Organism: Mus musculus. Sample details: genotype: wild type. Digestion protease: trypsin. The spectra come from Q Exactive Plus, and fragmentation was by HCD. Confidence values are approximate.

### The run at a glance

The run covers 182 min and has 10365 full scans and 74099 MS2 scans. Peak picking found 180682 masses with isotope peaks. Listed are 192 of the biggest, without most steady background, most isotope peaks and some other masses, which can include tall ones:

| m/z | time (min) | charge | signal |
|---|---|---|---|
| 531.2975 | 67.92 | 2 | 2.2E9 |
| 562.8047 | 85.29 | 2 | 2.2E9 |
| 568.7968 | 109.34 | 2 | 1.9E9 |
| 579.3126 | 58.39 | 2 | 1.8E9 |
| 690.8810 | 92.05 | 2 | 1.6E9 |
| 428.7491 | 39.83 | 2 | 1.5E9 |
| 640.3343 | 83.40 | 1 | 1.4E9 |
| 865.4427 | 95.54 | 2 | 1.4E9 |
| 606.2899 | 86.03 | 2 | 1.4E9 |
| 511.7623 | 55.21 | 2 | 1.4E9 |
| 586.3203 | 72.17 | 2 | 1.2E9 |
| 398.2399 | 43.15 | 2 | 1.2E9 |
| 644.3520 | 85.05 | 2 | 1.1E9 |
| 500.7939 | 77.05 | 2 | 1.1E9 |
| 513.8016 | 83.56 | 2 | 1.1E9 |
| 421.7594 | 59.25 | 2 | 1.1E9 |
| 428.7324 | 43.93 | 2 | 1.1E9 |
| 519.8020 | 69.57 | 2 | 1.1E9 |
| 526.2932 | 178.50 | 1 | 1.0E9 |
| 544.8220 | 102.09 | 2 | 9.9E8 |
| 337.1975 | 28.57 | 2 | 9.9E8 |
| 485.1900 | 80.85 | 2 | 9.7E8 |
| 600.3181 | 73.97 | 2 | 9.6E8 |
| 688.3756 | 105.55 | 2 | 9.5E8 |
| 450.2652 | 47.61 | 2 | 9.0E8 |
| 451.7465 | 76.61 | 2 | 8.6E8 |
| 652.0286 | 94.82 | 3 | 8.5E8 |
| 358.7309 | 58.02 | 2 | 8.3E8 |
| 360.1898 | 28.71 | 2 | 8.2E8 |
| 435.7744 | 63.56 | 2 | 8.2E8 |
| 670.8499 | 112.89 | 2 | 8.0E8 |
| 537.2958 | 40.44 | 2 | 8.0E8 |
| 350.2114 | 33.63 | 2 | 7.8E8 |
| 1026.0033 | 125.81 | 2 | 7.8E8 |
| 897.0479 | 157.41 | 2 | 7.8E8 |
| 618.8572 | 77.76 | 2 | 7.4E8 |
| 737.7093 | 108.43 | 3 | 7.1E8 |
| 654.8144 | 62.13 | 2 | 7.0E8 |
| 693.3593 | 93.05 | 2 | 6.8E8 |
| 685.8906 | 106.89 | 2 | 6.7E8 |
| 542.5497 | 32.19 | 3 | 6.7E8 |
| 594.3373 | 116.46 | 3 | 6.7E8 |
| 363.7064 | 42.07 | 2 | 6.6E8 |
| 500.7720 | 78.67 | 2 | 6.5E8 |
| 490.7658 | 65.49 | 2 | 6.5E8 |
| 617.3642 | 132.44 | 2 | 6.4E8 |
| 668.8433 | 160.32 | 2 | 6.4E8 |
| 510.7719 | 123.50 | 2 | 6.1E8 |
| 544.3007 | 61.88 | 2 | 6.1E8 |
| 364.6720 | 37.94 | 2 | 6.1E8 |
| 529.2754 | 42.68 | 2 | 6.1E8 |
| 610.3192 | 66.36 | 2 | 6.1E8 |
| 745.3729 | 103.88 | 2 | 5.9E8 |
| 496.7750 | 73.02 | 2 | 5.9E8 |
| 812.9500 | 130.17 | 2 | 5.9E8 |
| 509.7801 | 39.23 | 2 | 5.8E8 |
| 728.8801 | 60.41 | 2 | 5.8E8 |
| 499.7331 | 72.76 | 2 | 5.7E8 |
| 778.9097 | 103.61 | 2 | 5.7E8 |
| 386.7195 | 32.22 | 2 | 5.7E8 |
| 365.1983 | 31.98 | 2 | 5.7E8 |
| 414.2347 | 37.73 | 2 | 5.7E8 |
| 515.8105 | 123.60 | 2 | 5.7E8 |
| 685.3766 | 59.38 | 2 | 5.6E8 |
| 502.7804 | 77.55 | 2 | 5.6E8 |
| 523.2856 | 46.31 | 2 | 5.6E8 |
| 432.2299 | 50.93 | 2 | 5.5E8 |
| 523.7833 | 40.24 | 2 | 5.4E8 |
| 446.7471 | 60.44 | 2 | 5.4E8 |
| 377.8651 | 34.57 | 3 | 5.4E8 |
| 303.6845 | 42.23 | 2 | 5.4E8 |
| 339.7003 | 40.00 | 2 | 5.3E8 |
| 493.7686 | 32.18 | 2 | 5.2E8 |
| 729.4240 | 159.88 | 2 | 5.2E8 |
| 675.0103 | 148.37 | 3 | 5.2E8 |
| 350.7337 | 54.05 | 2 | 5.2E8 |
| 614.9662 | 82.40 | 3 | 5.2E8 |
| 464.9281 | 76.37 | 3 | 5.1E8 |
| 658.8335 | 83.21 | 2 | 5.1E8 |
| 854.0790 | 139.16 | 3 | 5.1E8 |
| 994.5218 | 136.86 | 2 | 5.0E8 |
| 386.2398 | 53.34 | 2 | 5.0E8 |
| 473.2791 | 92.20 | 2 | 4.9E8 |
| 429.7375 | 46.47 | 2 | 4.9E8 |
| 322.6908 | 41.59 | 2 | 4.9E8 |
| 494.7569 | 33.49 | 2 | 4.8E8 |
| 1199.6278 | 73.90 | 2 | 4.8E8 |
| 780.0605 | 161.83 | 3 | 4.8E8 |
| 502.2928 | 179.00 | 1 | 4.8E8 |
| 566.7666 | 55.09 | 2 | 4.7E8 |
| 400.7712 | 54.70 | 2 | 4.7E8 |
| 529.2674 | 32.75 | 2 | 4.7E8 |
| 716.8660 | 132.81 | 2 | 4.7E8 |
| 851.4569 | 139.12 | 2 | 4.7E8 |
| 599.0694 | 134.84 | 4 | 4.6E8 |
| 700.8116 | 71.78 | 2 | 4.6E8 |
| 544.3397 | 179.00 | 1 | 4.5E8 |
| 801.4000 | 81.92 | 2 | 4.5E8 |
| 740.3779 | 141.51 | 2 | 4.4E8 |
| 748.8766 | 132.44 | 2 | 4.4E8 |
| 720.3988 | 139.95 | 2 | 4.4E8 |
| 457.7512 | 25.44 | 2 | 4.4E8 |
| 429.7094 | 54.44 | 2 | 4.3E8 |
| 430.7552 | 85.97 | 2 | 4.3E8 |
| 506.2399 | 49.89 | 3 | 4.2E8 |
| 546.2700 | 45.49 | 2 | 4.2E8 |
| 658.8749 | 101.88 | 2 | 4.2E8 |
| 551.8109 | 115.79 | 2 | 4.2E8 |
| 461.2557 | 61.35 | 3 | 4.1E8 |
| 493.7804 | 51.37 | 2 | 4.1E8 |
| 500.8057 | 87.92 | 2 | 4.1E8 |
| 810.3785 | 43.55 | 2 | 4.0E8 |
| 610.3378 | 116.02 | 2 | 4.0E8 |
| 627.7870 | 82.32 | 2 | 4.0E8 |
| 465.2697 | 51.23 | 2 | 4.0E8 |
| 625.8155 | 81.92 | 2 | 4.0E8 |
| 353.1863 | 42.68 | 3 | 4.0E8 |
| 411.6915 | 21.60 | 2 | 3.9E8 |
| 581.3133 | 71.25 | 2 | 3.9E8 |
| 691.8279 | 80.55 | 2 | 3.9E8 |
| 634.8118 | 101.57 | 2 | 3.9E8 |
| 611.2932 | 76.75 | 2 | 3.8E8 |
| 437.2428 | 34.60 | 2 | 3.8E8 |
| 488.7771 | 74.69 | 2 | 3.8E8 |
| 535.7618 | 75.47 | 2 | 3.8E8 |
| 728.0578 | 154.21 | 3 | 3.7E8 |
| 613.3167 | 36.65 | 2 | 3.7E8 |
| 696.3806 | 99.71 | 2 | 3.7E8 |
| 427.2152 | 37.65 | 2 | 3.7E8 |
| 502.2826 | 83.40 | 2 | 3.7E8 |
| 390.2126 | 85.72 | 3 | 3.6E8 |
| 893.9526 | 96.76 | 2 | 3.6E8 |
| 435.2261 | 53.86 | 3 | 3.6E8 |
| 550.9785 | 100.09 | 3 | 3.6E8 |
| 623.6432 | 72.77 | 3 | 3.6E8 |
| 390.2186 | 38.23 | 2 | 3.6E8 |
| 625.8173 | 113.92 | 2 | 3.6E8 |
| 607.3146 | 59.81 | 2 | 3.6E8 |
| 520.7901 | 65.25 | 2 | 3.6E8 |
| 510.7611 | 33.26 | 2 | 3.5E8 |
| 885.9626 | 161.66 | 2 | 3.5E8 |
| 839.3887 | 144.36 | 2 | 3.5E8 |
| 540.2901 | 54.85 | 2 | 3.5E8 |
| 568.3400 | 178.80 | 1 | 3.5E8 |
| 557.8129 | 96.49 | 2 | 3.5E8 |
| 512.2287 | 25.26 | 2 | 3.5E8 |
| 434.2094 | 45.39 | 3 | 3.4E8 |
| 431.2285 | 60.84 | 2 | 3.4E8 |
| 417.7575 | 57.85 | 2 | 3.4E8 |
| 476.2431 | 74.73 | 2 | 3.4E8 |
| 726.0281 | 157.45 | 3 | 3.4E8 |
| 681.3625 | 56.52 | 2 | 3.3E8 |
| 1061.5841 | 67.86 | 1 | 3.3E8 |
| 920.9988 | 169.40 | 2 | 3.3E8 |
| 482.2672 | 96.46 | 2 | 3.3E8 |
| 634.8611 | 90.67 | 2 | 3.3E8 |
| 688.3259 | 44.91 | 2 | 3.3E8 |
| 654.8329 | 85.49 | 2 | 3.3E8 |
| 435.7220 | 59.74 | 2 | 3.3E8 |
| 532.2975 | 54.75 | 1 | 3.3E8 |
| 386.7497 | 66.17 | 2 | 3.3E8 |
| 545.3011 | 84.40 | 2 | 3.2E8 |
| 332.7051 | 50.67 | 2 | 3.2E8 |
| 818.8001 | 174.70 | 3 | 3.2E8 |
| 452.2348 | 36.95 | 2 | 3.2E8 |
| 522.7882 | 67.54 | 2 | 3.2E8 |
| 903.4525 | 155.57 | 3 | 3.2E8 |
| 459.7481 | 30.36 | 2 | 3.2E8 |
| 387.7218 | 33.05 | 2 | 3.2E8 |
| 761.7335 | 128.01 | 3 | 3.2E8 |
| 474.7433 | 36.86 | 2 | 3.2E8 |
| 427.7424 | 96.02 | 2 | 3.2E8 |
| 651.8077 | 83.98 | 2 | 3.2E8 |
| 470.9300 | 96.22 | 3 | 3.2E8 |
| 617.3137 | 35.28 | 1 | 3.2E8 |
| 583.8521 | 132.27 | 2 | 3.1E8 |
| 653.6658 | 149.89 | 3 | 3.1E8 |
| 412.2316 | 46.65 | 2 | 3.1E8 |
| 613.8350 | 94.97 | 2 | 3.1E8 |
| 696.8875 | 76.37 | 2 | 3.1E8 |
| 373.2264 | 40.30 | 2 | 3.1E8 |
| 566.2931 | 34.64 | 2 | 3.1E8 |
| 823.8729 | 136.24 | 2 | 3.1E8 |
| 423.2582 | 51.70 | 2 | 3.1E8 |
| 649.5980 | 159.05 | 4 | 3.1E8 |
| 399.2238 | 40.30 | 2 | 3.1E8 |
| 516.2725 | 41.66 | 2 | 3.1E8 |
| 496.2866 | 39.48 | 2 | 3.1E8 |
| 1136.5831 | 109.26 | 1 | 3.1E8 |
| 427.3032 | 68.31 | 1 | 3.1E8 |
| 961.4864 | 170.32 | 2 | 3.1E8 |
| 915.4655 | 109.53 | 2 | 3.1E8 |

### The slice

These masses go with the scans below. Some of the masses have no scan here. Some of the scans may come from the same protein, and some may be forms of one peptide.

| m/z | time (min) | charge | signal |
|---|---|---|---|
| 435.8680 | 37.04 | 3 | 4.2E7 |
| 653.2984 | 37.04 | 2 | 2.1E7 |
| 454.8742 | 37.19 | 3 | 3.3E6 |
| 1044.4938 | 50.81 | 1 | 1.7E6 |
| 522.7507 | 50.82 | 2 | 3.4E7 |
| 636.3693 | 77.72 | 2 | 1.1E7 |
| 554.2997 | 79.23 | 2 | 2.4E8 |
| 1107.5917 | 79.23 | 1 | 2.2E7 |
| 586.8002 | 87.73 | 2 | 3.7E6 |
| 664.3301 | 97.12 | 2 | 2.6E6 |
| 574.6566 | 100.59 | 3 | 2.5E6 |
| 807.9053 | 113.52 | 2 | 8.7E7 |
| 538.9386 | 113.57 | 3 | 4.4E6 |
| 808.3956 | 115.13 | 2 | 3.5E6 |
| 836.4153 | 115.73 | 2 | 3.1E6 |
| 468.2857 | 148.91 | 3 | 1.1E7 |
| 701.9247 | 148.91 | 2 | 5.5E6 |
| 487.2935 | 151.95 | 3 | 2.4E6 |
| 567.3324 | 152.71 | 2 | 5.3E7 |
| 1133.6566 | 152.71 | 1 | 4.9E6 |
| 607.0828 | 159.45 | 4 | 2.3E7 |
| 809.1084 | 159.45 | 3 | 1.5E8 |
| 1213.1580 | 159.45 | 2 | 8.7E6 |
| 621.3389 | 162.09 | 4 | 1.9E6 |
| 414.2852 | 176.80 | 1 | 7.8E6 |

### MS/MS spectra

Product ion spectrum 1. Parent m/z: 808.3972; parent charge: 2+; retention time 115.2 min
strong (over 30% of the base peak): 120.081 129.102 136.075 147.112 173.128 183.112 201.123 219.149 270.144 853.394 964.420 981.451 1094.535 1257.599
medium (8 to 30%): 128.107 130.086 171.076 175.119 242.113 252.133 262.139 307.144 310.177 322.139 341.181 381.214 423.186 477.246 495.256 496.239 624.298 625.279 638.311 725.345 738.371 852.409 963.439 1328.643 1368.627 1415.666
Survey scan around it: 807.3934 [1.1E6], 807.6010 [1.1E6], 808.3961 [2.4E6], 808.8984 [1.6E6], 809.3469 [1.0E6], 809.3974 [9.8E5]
Match: VTSAYLQDIEN[+0.9840]AYK, 90%
Protein: NADH dehydrogenase [ubiquinone] 1 alpha subcomplex subunit 10, mitochondrial (Ndufa10, Q99LC3)
Fragment assignments: 129.102 = y1-H2O, 130.086 = y1-NH3, 136.075 = immonium Y, 147.112 = y1, 173.128 = a2, 183.112 = b2-H2O, 201.123 = b2, 270.144 = b3-H2O, 310.177 = y2, 322.139 = int. SAY, 341.181 = b4-H2O, 381.214 = y3, 423.186 = int. TSAY, 496.239 = y4, 625.279 = y5, 738.371 = y6, 853.394 = y7, 963.439 = y8-H2O, 964.420 = y8-NH3, 981.451 = y8, 1094.535 = y9, 1257.599 = y10, 1328.643 = y11, 1415.666 = y12

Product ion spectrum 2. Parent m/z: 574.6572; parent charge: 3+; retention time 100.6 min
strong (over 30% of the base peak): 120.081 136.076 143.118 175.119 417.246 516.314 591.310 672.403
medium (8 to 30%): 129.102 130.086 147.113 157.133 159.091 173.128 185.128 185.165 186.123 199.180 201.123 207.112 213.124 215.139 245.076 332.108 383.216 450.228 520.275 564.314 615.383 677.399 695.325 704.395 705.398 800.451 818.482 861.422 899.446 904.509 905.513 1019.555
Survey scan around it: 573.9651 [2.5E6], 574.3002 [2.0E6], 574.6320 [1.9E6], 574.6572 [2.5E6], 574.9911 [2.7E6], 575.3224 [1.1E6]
Match: ALEHLLSTGQGVVLER, 99%
Protein: NADH dehydrogenase [ubiquinone] 1 alpha subcomplex subunit 10, mitochondrial (Ndufa10, Q99LC3)
Fragment assignments: 157.133 = a2, 175.119 = y1, 185.128 = b2, 417.246 = y3, 516.314 = y4, 564.314 = b5, 615.383 = y5, 672.403 = y6, 677.399 = b6

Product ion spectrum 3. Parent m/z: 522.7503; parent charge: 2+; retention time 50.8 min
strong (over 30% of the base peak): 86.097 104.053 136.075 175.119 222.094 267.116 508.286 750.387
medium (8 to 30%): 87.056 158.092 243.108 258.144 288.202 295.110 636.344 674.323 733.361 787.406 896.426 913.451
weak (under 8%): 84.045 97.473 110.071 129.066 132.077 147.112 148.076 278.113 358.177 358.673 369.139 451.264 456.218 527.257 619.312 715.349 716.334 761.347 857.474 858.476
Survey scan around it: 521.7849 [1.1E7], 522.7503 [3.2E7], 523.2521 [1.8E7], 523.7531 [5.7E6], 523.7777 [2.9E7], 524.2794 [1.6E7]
Match: MYNQGYIR, 99%
Protein: NADH dehydrogenase [ubiquinone] 1 alpha subcomplex subunit 10, mitochondrial (Ndufa10, Q99LC3)
Fragment assignments: 84.045 = immonium Q-NH3, 86.097 = immonium L/I, 87.056 = immonium N, 104.053 = immonium M, 136.075 = immonium Y, 158.092 = y1-NH3, 175.119 = y1, 243.108 = int. NQ, 267.116 = a2, 278.113 = int. YN, 288.202 = y2, 295.110 = b2, 451.264 = y3, 508.286 = y4, 619.312 = y5-NH3, 636.344 = y5, 733.361 = y6-NH3, 750.387 = y6, 896.426 = y7-NH3, 913.451 = y7

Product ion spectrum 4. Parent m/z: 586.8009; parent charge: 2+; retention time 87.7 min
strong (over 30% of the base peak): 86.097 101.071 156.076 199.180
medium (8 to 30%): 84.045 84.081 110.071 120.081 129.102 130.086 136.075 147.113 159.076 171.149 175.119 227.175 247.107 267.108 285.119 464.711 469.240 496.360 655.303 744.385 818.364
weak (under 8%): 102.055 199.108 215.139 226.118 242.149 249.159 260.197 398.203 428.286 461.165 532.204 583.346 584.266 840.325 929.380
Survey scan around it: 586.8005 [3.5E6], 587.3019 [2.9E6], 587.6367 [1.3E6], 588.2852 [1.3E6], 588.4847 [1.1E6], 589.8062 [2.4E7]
Match: LLQYADALEH, 99%
Protein: NADH dehydrogenase [ubiquinone] 1 alpha subcomplex subunit 10, mitochondrial (Ndufa10, Q99LC3)
Fragment assignments: 84.045 = immonium E-H2O, 86.097 = immonium L/I, 101.071 = immonium Q, 102.055 = immonium E, 110.071 = immonium H, 136.075 = immonium Y, 156.076 = y1, 199.180 = a2, 227.175 = b2, 242.149 = int. LQ, 267.108 = y2-H2O, 285.119 = y2, 398.203 = y3, 464.711 = y8-H2O 2+, 469.240 = y4, 584.266 = y5, 655.303 = y6, 818.364 = y7

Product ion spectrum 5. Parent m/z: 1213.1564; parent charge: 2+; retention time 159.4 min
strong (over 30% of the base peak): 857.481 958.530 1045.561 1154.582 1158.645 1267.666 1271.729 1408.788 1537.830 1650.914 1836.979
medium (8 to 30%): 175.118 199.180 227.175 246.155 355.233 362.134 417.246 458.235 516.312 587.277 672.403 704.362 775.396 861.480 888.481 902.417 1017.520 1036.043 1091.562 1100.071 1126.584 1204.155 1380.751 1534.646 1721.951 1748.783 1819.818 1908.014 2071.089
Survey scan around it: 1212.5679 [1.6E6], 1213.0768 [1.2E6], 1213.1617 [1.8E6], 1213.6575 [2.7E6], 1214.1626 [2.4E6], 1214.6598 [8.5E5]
Compared with scan 2, the neutral mass is about 703.35 Da heavier. The peaks in common include that scan's y1, y3, y4 and y6. Moved by the same mass: scan 2's b2 to 888.481 (b8 here), b5 to 1267.666 (b11 here), b6 to 1380.751 (b12 here).
Match: LLQYADALEHLLSTGQGVVLER, 99%
Protein: NADH dehydrogenase [ubiquinone] 1 alpha subcomplex subunit 10, mitochondrial (Ndufa10, Q99LC3)
Fragment assignments: 175.118 = y1, 199.180 = a2, 227.175 = b2, 355.233 = b3, 417.246 = y3, 516.312 = y4, 672.403 = y6, 704.362 = b6, 775.396 = b7, 857.481 = y8, 861.480 = y16 2+, 888.481 = b8, 958.530 = y9, 1017.520 = b9, 1036.043 = y19 2+, 1045.561 = y10, 1091.562 = y20-NH3 2+, 1100.071 = y20 2+, 1126.584 = a10, 1154.582 = b10, 1158.645 = y11, 1204.155 = p-H2O 2+, 1267.666 = b11, 1271.729 = y12, 1380.751 = b12, 1408.788 = y13, 1537.830 = y14, 1650.914 = y15, 1721.951 = y16, 1836.979 = y17, 1908.014 = y18, 2071.089 = y19

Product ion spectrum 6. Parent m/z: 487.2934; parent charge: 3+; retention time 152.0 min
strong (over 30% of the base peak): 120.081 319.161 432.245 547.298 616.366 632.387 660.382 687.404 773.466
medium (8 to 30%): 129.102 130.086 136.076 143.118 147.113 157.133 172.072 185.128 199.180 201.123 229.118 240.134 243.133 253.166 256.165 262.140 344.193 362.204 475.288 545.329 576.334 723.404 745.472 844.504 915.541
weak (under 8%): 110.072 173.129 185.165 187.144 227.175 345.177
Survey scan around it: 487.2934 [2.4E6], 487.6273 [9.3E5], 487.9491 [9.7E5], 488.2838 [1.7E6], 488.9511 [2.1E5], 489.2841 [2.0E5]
Match: [+57.0215]-LRYGLLAAILGDK, 40%
Protein: NADH dehydrogenase [ubiquinone] 1 alpha subcomplex subunit 10, mitochondrial (Ndufa10, Q99LC3), if the peptide is right
Fragment assignments: 129.102 = y1-H2O, 130.086 = y1-NH3, 136.076 = immonium Y, 143.118 = a1, 147.113 = y1, 157.133 = int. LA-CO, 185.128 = int. LA, 199.180 = int. LL-CO, 227.175 = int. LL, 256.165 = int. LAA, 262.140 = y2, 319.161 = y3, 432.245 = y4, 545.329 = y5, 547.298 = b4, 616.366 = y6, 632.387 = a5, 660.382 = b5, 687.404 = y7, 745.472 = a6, 773.466 = b6, 844.504 = b7, 915.541 = b8

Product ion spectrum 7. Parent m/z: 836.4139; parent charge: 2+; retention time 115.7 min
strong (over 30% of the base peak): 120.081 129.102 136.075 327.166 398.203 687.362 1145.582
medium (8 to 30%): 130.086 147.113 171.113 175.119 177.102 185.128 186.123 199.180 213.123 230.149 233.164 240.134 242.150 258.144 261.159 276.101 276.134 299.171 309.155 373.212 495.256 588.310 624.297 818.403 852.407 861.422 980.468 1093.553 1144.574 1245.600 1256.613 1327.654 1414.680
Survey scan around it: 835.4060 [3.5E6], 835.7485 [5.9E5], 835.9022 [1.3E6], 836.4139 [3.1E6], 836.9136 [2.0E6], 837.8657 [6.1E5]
Match: [+57.0215]-VTSAYLQDIENAYK, 65%
Protein: NADH dehydrogenase [ubiquinone] 1 alpha subcomplex subunit 10, mitochondrial (Ndufa10, Q99LC3), if the peptide is right
Fragment assignments: 129.102 = a1, 130.086 = y1-NH3, 136.075 = immonium Y, 147.113 = y1, 230.149 = a2, 240.134 = b2-H2O, 242.150 = int. LQ, 258.144 = b2, 327.166 = b3-H2O, 398.203 = b4-H2O, 495.256 = y4, 624.297 = y5, 852.407 = y7, 980.468 = y8, 1093.553 = y9, 1256.613 = y10, 1327.654 = y11, 1414.680 = y12

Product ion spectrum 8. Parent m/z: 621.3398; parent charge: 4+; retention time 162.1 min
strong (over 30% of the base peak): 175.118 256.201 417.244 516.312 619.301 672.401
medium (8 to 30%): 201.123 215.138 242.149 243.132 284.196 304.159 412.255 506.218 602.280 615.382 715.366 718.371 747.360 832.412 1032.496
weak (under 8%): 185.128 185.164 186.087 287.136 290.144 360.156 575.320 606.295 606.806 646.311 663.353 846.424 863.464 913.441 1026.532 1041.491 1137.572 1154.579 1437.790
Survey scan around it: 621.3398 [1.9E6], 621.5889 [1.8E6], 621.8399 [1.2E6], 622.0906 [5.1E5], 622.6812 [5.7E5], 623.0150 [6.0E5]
Relative to scan 5, the neutral mass is about 57.03 Da heavier. Recurring here: that scan's y1, y3, y4 and y6. Moved by the same mass: scan 5's b3 to 412.255, b7 to 832.412, b12 to 1437.790.
Match: [+57.0215]-LLQYADALEHLLSTGQGVVLER, 75%
Protein: NADH dehydrogenase [ubiquinone] 1 alpha subcomplex subunit 10, mitochondrial (Ndufa10, Q99LC3), if the peptide is right
Fragment assignments: 175.118 = y1, 185.128 = int. AL, 186.087 = int. GQ, 201.123 = int. LS, 215.138 = int. LE-CO, 242.149 = int. LQ, 243.132 = int. LE, 256.201 = a2, 284.196 = b2, 287.136 = y2-NH3, 304.159 = y2, 412.255 = b3, 417.244 = y3, 516.312 = y4, 575.320 = b4, 606.295 = b10 2+, 615.382 = y5, 672.401 = y6, 832.412 = b7, 1437.790 = b12

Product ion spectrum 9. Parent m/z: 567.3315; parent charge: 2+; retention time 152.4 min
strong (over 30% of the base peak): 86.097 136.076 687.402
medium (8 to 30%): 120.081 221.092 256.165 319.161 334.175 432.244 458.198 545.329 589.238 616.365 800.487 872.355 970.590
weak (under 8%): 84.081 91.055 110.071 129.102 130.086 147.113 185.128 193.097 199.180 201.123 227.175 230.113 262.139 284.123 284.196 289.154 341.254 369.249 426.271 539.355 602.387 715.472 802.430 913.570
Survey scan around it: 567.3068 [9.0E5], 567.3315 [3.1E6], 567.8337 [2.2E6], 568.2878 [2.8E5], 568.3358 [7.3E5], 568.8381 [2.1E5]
Match: YGLLAAILGDK, 99%
Protein: NADH dehydrogenase [ubiquinone] 1 alpha subcomplex subunit 10, mitochondrial (Ndufa10, Q99LC3)
Fragment assignments: 84.081 = immonium K-NH3, 86.097 = immonium L/I, 129.102 = y1-H2O, 130.086 = y1-NH3, 136.076 = immonium Y, 147.113 = y1, 185.128 = int. LA, 193.097 = a2, 199.180 = int. LL-CO, 221.092 = b2, 227.175 = int. LL, 256.165 = int. LAA, 262.139 = y2, 284.196 = int. GLL, 319.161 = y3, 334.175 = b3, 369.249 = int. LLAA, 432.244 = y4, 545.329 = y5, 616.365 = y6, 687.402 = y7, 800.487 = y8, 913.570 = y9, 970.590 = y10

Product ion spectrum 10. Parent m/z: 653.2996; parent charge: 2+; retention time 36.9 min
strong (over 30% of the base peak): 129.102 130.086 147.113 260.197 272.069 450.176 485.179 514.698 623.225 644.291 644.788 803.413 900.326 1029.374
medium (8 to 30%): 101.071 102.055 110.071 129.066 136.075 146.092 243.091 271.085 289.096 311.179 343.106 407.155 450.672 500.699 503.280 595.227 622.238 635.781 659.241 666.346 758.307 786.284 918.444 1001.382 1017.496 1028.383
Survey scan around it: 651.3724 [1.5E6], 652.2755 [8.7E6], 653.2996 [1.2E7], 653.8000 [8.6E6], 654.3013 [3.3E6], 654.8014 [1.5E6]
Match: QC[+57.0215]VDHYNEIK, 99%
Protein: NADH dehydrogenase [ubiquinone] 1 alpha subcomplex subunit 10, mitochondrial (Ndufa10, Q99LC3)
Fragment assignments: 101.071 = a1, 102.055 = immonium E, 110.071 = immonium H, 129.102 = y1-H2O, 130.086 = y1-NH3, 136.075 = immonium Y, 147.113 = y1, 260.197 = y2, 271.085 = b2-H2O, 272.069 = b2-NH3, 289.096 = b2, 407.155 = int. YNE, 450.176 = b7-H2O 2+, 450.672 = b7-NH3 2+, 485.179 = b4-H2O, 503.280 = y4, 514.698 = b8-H2O 2+, 622.238 = b5-H2O, 623.225 = b5-NH3, 644.291 = p-H2O 2+, 644.788 = p-NH3 2+, 666.346 = y5, 786.284 = b6-NH3, 803.413 = y6, 900.326 = b7-NH3, 1017.496 = y8, 1028.383 = b8-H2O, 1029.374 = b8-NH3

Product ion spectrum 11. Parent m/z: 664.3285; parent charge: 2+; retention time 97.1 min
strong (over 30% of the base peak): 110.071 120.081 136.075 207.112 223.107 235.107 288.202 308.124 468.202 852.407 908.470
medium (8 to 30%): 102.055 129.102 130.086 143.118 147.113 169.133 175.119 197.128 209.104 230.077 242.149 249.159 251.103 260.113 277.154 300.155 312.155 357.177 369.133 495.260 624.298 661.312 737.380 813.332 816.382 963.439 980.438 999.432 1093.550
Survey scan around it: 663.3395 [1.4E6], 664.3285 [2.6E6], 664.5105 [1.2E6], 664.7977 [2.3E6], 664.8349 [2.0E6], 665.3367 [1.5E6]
Match: AYLQDIENAYK, 99%
Protein: NADH dehydrogenase [ubiquinone] 1 alpha subcomplex subunit 10, mitochondrial (Ndufa10, Q99LC3)
Fragment assignments: 102.055 = immonium E, 129.102 = y1-H2O, 130.086 = y1-NH3, 136.075 = immonium Y, 147.113 = y1, 207.112 = a2, 235.107 = b2, 357.177 = int. LQD, 495.260 = y4, 624.298 = y5, 737.380 = y6, 816.382 = b7-NH3, 852.407 = y7, 963.439 = y8-NH3, 1093.550 = y9

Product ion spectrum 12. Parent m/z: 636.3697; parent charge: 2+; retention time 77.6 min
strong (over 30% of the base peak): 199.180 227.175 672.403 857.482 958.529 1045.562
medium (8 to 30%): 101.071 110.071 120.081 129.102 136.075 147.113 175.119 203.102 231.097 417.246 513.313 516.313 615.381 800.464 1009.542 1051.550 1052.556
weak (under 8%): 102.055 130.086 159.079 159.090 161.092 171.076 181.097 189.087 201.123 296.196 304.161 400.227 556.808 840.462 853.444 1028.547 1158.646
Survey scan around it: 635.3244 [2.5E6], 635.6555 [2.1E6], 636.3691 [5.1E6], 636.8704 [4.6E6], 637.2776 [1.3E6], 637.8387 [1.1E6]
Against scan 2, the neutral mass is about 450.22 Da lighter. Shared peaks include scan 2's y1, y3, y4, y5 and y6. Moved by the same mass: scan 2's b6 to 227.175 (b2 here).
Match: LLSTGQGVVLER, 99%
Protein: NADH dehydrogenase [ubiquinone] 1 alpha subcomplex subunit 10, mitochondrial (Ndufa10, Q99LC3)
Fragment assignments: 101.071 = immonium Q, 102.055 = immonium E, 161.092 = int. ST-CO, 171.076 = int. ST-H2O, 175.119 = y1, 189.087 = int. ST, 199.180 = a2, 201.123 = int. LS, 227.175 = b2, 296.196 = b3-H2O, 304.161 = y2, 417.246 = y3, 516.313 = y4, 615.381 = y5, 672.403 = y6, 800.464 = y7, 840.462 = y8-NH3, 857.482 = y8, 958.529 = y9, 1045.562 = y10, 1158.646 = y11

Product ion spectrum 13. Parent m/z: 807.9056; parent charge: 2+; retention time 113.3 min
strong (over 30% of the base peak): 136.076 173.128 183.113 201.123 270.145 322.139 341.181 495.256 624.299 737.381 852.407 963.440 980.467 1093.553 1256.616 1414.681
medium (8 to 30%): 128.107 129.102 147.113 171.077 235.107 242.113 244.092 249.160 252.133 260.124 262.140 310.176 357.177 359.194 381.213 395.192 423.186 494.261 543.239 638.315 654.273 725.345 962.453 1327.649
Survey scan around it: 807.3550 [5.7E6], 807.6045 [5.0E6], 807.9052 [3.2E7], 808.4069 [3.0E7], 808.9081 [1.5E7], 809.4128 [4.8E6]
Relative to scan 1, the neutral mass is about 0.98 Da lighter. The peaks in common include scan 1's b2, y1, y2 and y3. Shifted by that mass: scan 1's y4 to 495.256, y5 to 624.299, y6 to 737.381, y7 to 852.407, y8 to 980.467.
Match: VTSAYLQDIENAYK, 99%
Protein: NADH dehydrogenase [ubiquinone] 1 alpha subcomplex subunit 10, mitochondrial (Ndufa10, Q99LC3)
Fragment assignments: 129.102 = y1-H2O, 136.076 = immonium Y, 147.113 = y1, 173.128 = a2, 183.113 = b2-H2O, 201.123 = b2, 235.107 = int. AY, 242.113 = int. TSA-H2O, 244.092 = int. QD, 260.124 = int. TSA, 270.145 = b3-H2O, 310.176 = y2, 322.139 = int. SAY, 341.181 = b4-H2O, 357.177 = int. LQD, 359.194 = b4, 381.213 = y3, 423.186 = int. TSAY, 495.256 = y4, 624.299 = y5, 737.381 = y6, 852.407 = y7, 962.453 = y8-H2O, 963.440 = y8-NH3, 980.467 = y8, 1093.553 = y9, 1256.616 = y10, 1327.649 = y11, 1414.681 = y12

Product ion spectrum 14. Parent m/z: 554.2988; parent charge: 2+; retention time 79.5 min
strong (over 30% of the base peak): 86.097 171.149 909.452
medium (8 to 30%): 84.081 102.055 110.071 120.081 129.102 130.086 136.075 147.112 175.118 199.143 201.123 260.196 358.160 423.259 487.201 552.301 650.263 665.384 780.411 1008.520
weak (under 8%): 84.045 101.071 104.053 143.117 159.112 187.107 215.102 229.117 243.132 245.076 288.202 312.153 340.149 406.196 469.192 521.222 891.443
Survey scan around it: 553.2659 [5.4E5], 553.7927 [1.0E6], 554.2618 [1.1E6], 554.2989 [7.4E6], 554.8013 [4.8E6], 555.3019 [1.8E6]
Match: VVEDIEYLK, 99%
Protein: NADH dehydrogenase [ubiquinone] 1 alpha subcomplex subunit 10, mitochondrial (Ndufa10, Q99LC3)
Fragment assignments: 84.045 = immonium E-H2O, 84.081 = immonium K-NH3, 86.097 = immonium L/I, 102.055 = immonium E, 129.102 = y1-H2O, 130.086 = y1-NH3, 136.075 = immonium Y, 147.112 = y1, 171.149 = a2, 199.143 = b2, 201.123 = int. VE-CO, 229.117 = int. VE, 243.132 = int. IE, 245.076 = int. ED, 260.196 = y2, 340.149 = int. EDI-H2O, 358.160 = int. EDI, 406.196 = int. IEY, 423.259 = y3, 487.201 = int. EDIE, 521.222 = int. DIEY, 552.301 = y4, 665.384 = y5, 780.411 = y6, 891.443 = y7-H2O, 909.452 = y7, 1008.520 = y8

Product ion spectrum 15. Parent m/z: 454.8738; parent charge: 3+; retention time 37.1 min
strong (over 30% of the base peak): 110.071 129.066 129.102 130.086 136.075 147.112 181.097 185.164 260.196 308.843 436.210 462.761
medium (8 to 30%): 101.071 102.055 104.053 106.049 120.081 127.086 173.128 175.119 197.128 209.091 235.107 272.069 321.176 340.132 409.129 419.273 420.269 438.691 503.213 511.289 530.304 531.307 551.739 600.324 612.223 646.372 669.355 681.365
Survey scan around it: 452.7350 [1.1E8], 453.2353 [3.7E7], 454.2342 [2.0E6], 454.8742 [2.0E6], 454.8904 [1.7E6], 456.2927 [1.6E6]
Match: QC[+57.0215]VDH[+57.0215]YNEIK, 30%
Protein: NADH dehydrogenase [ubiquinone] 1 alpha subcomplex subunit 10, mitochondrial (Ndufa10, Q99LC3), if the peptide is right
Fragment assignments: 101.071 = a1, 102.055 = immonium E, 110.071 = immonium H, 129.102 = y1-H2O, 130.086 = y1-NH3, 136.075 = immonium Y, 147.112 = y1, 260.196 = y2, 272.069 = b2-NH3, 340.132 = b5-H2O 2+

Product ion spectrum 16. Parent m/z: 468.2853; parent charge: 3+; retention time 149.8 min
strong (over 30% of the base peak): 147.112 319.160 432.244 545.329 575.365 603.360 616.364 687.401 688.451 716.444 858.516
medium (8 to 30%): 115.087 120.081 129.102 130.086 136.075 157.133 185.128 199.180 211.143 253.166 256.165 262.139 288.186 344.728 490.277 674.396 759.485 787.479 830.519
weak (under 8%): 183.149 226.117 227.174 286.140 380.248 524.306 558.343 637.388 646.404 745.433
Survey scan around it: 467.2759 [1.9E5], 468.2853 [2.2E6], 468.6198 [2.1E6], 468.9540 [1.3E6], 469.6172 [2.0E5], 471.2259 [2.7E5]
Against scan 9, this peptide measures about 269.19 Da heavier. The peaks in common include scan 9's y1, y2, y3, y4, y5, y6 and y7. Shifted by that mass: that scan's b2 to 490.277 (b4 here), b3 to 603.360 (b5 here).
Match: LRYGLLAAILGDK, 99%
Protein: NADH dehydrogenase [ubiquinone] 1 alpha subcomplex subunit 10, mitochondrial (Ndufa10, Q99LC3)
Fragment assignments: 129.102 = y1-H2O, 130.086 = y1-NH3, 136.075 = immonium Y, 147.112 = y1, 157.133 = int. LA-CO, 185.128 = int. LA, 199.180 = int. LL-CO, 227.174 = int. LL, 253.166 = b2-NH3, 256.165 = int. LAA, 262.139 = y2, 286.140 = int. LGD, 319.160 = y3, 432.244 = y4, 490.277 = b4, 545.329 = y5, 575.365 = a5, 603.360 = b5, 616.364 = y6, 687.401 = y7, 688.451 = a6, 716.444 = b6, 759.485 = a7, 787.479 = b7, 830.519 = a8, 858.516 = b8

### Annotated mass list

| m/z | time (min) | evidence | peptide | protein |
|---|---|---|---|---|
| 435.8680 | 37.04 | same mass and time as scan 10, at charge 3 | QC[+57.0215]VDHYNEIK | Ndufa10 |
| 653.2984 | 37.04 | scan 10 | QC[+57.0215]VDHYNEIK | Ndufa10 |
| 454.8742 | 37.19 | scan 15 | QC[+57.0215]VDH[+57.0215]YNEIK (only a guess) | Ndufa10, if the peptide is right |
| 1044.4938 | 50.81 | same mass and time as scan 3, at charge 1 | MYNQGYIR | Ndufa10 |
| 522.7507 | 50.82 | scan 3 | MYNQGYIR | Ndufa10 |
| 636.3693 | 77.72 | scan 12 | LLSTGQGVVLER | Ndufa10 |
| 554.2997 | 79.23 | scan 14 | VVEDIEYLK | Ndufa10 |
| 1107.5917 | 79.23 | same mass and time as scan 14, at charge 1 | VVEDIEYLK | Ndufa10 |
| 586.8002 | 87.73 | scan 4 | LLQYADALEH | Ndufa10 |
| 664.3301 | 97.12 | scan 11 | AYLQDIENAYK | Ndufa10 |
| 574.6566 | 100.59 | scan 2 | ALEHLLSTGQGVVLER | Ndufa10 |
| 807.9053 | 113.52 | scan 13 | VTSAYLQDIENAYK | Ndufa10 |
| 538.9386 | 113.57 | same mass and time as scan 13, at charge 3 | VTSAYLQDIENAYK | Ndufa10 |
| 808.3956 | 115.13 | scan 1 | VTSAYLQDIEN[+0.9840]AYK | Ndufa10 |
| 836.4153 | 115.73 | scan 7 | [+57.0215]-VTSAYLQDIENAYK (uncertain) | Ndufa10, if the peptide is right |
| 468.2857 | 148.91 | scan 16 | LRYGLLAAILGDK | Ndufa10 |
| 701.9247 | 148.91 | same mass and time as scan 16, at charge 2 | LRYGLLAAILGDK | Ndufa10 |
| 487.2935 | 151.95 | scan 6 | [+57.0215]-LRYGLLAAILGDK (only a guess) | Ndufa10, if the peptide is right |
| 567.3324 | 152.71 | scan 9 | YGLLAAILGDK | Ndufa10 |
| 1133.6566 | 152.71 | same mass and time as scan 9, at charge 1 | YGLLAAILGDK | Ndufa10 |
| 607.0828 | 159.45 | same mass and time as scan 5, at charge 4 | LLQYADALEHLLSTGQGVVLER | Ndufa10 |
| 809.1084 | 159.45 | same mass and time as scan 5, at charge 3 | LLQYADALEHLLSTGQGVVLER | Ndufa10 |
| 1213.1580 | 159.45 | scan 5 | LLQYADALEHLLSTGQGVVLER | Ndufa10 |
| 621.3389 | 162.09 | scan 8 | [+57.0215]-LLQYADALEHLLSTGQGVVLER (uncertain) | Ndufa10, if the peptide is right |
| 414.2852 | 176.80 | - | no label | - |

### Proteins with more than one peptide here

- Scans 1, 2, 3, 4, 5, 9, 10, 11, 12, 13, 14 and 16: 11 peptides of NADH dehydrogenase [ubiquinone] 1 alpha subcomplex subunit 10, mitochondrial (Ndufa10, Q99LC3). These scans cover residues 36-48, 140-161, 173-180, 182-191, 229-242 and 269-277 of its 355 residues. Scans 6, 7, 8 and 15 may belong here too.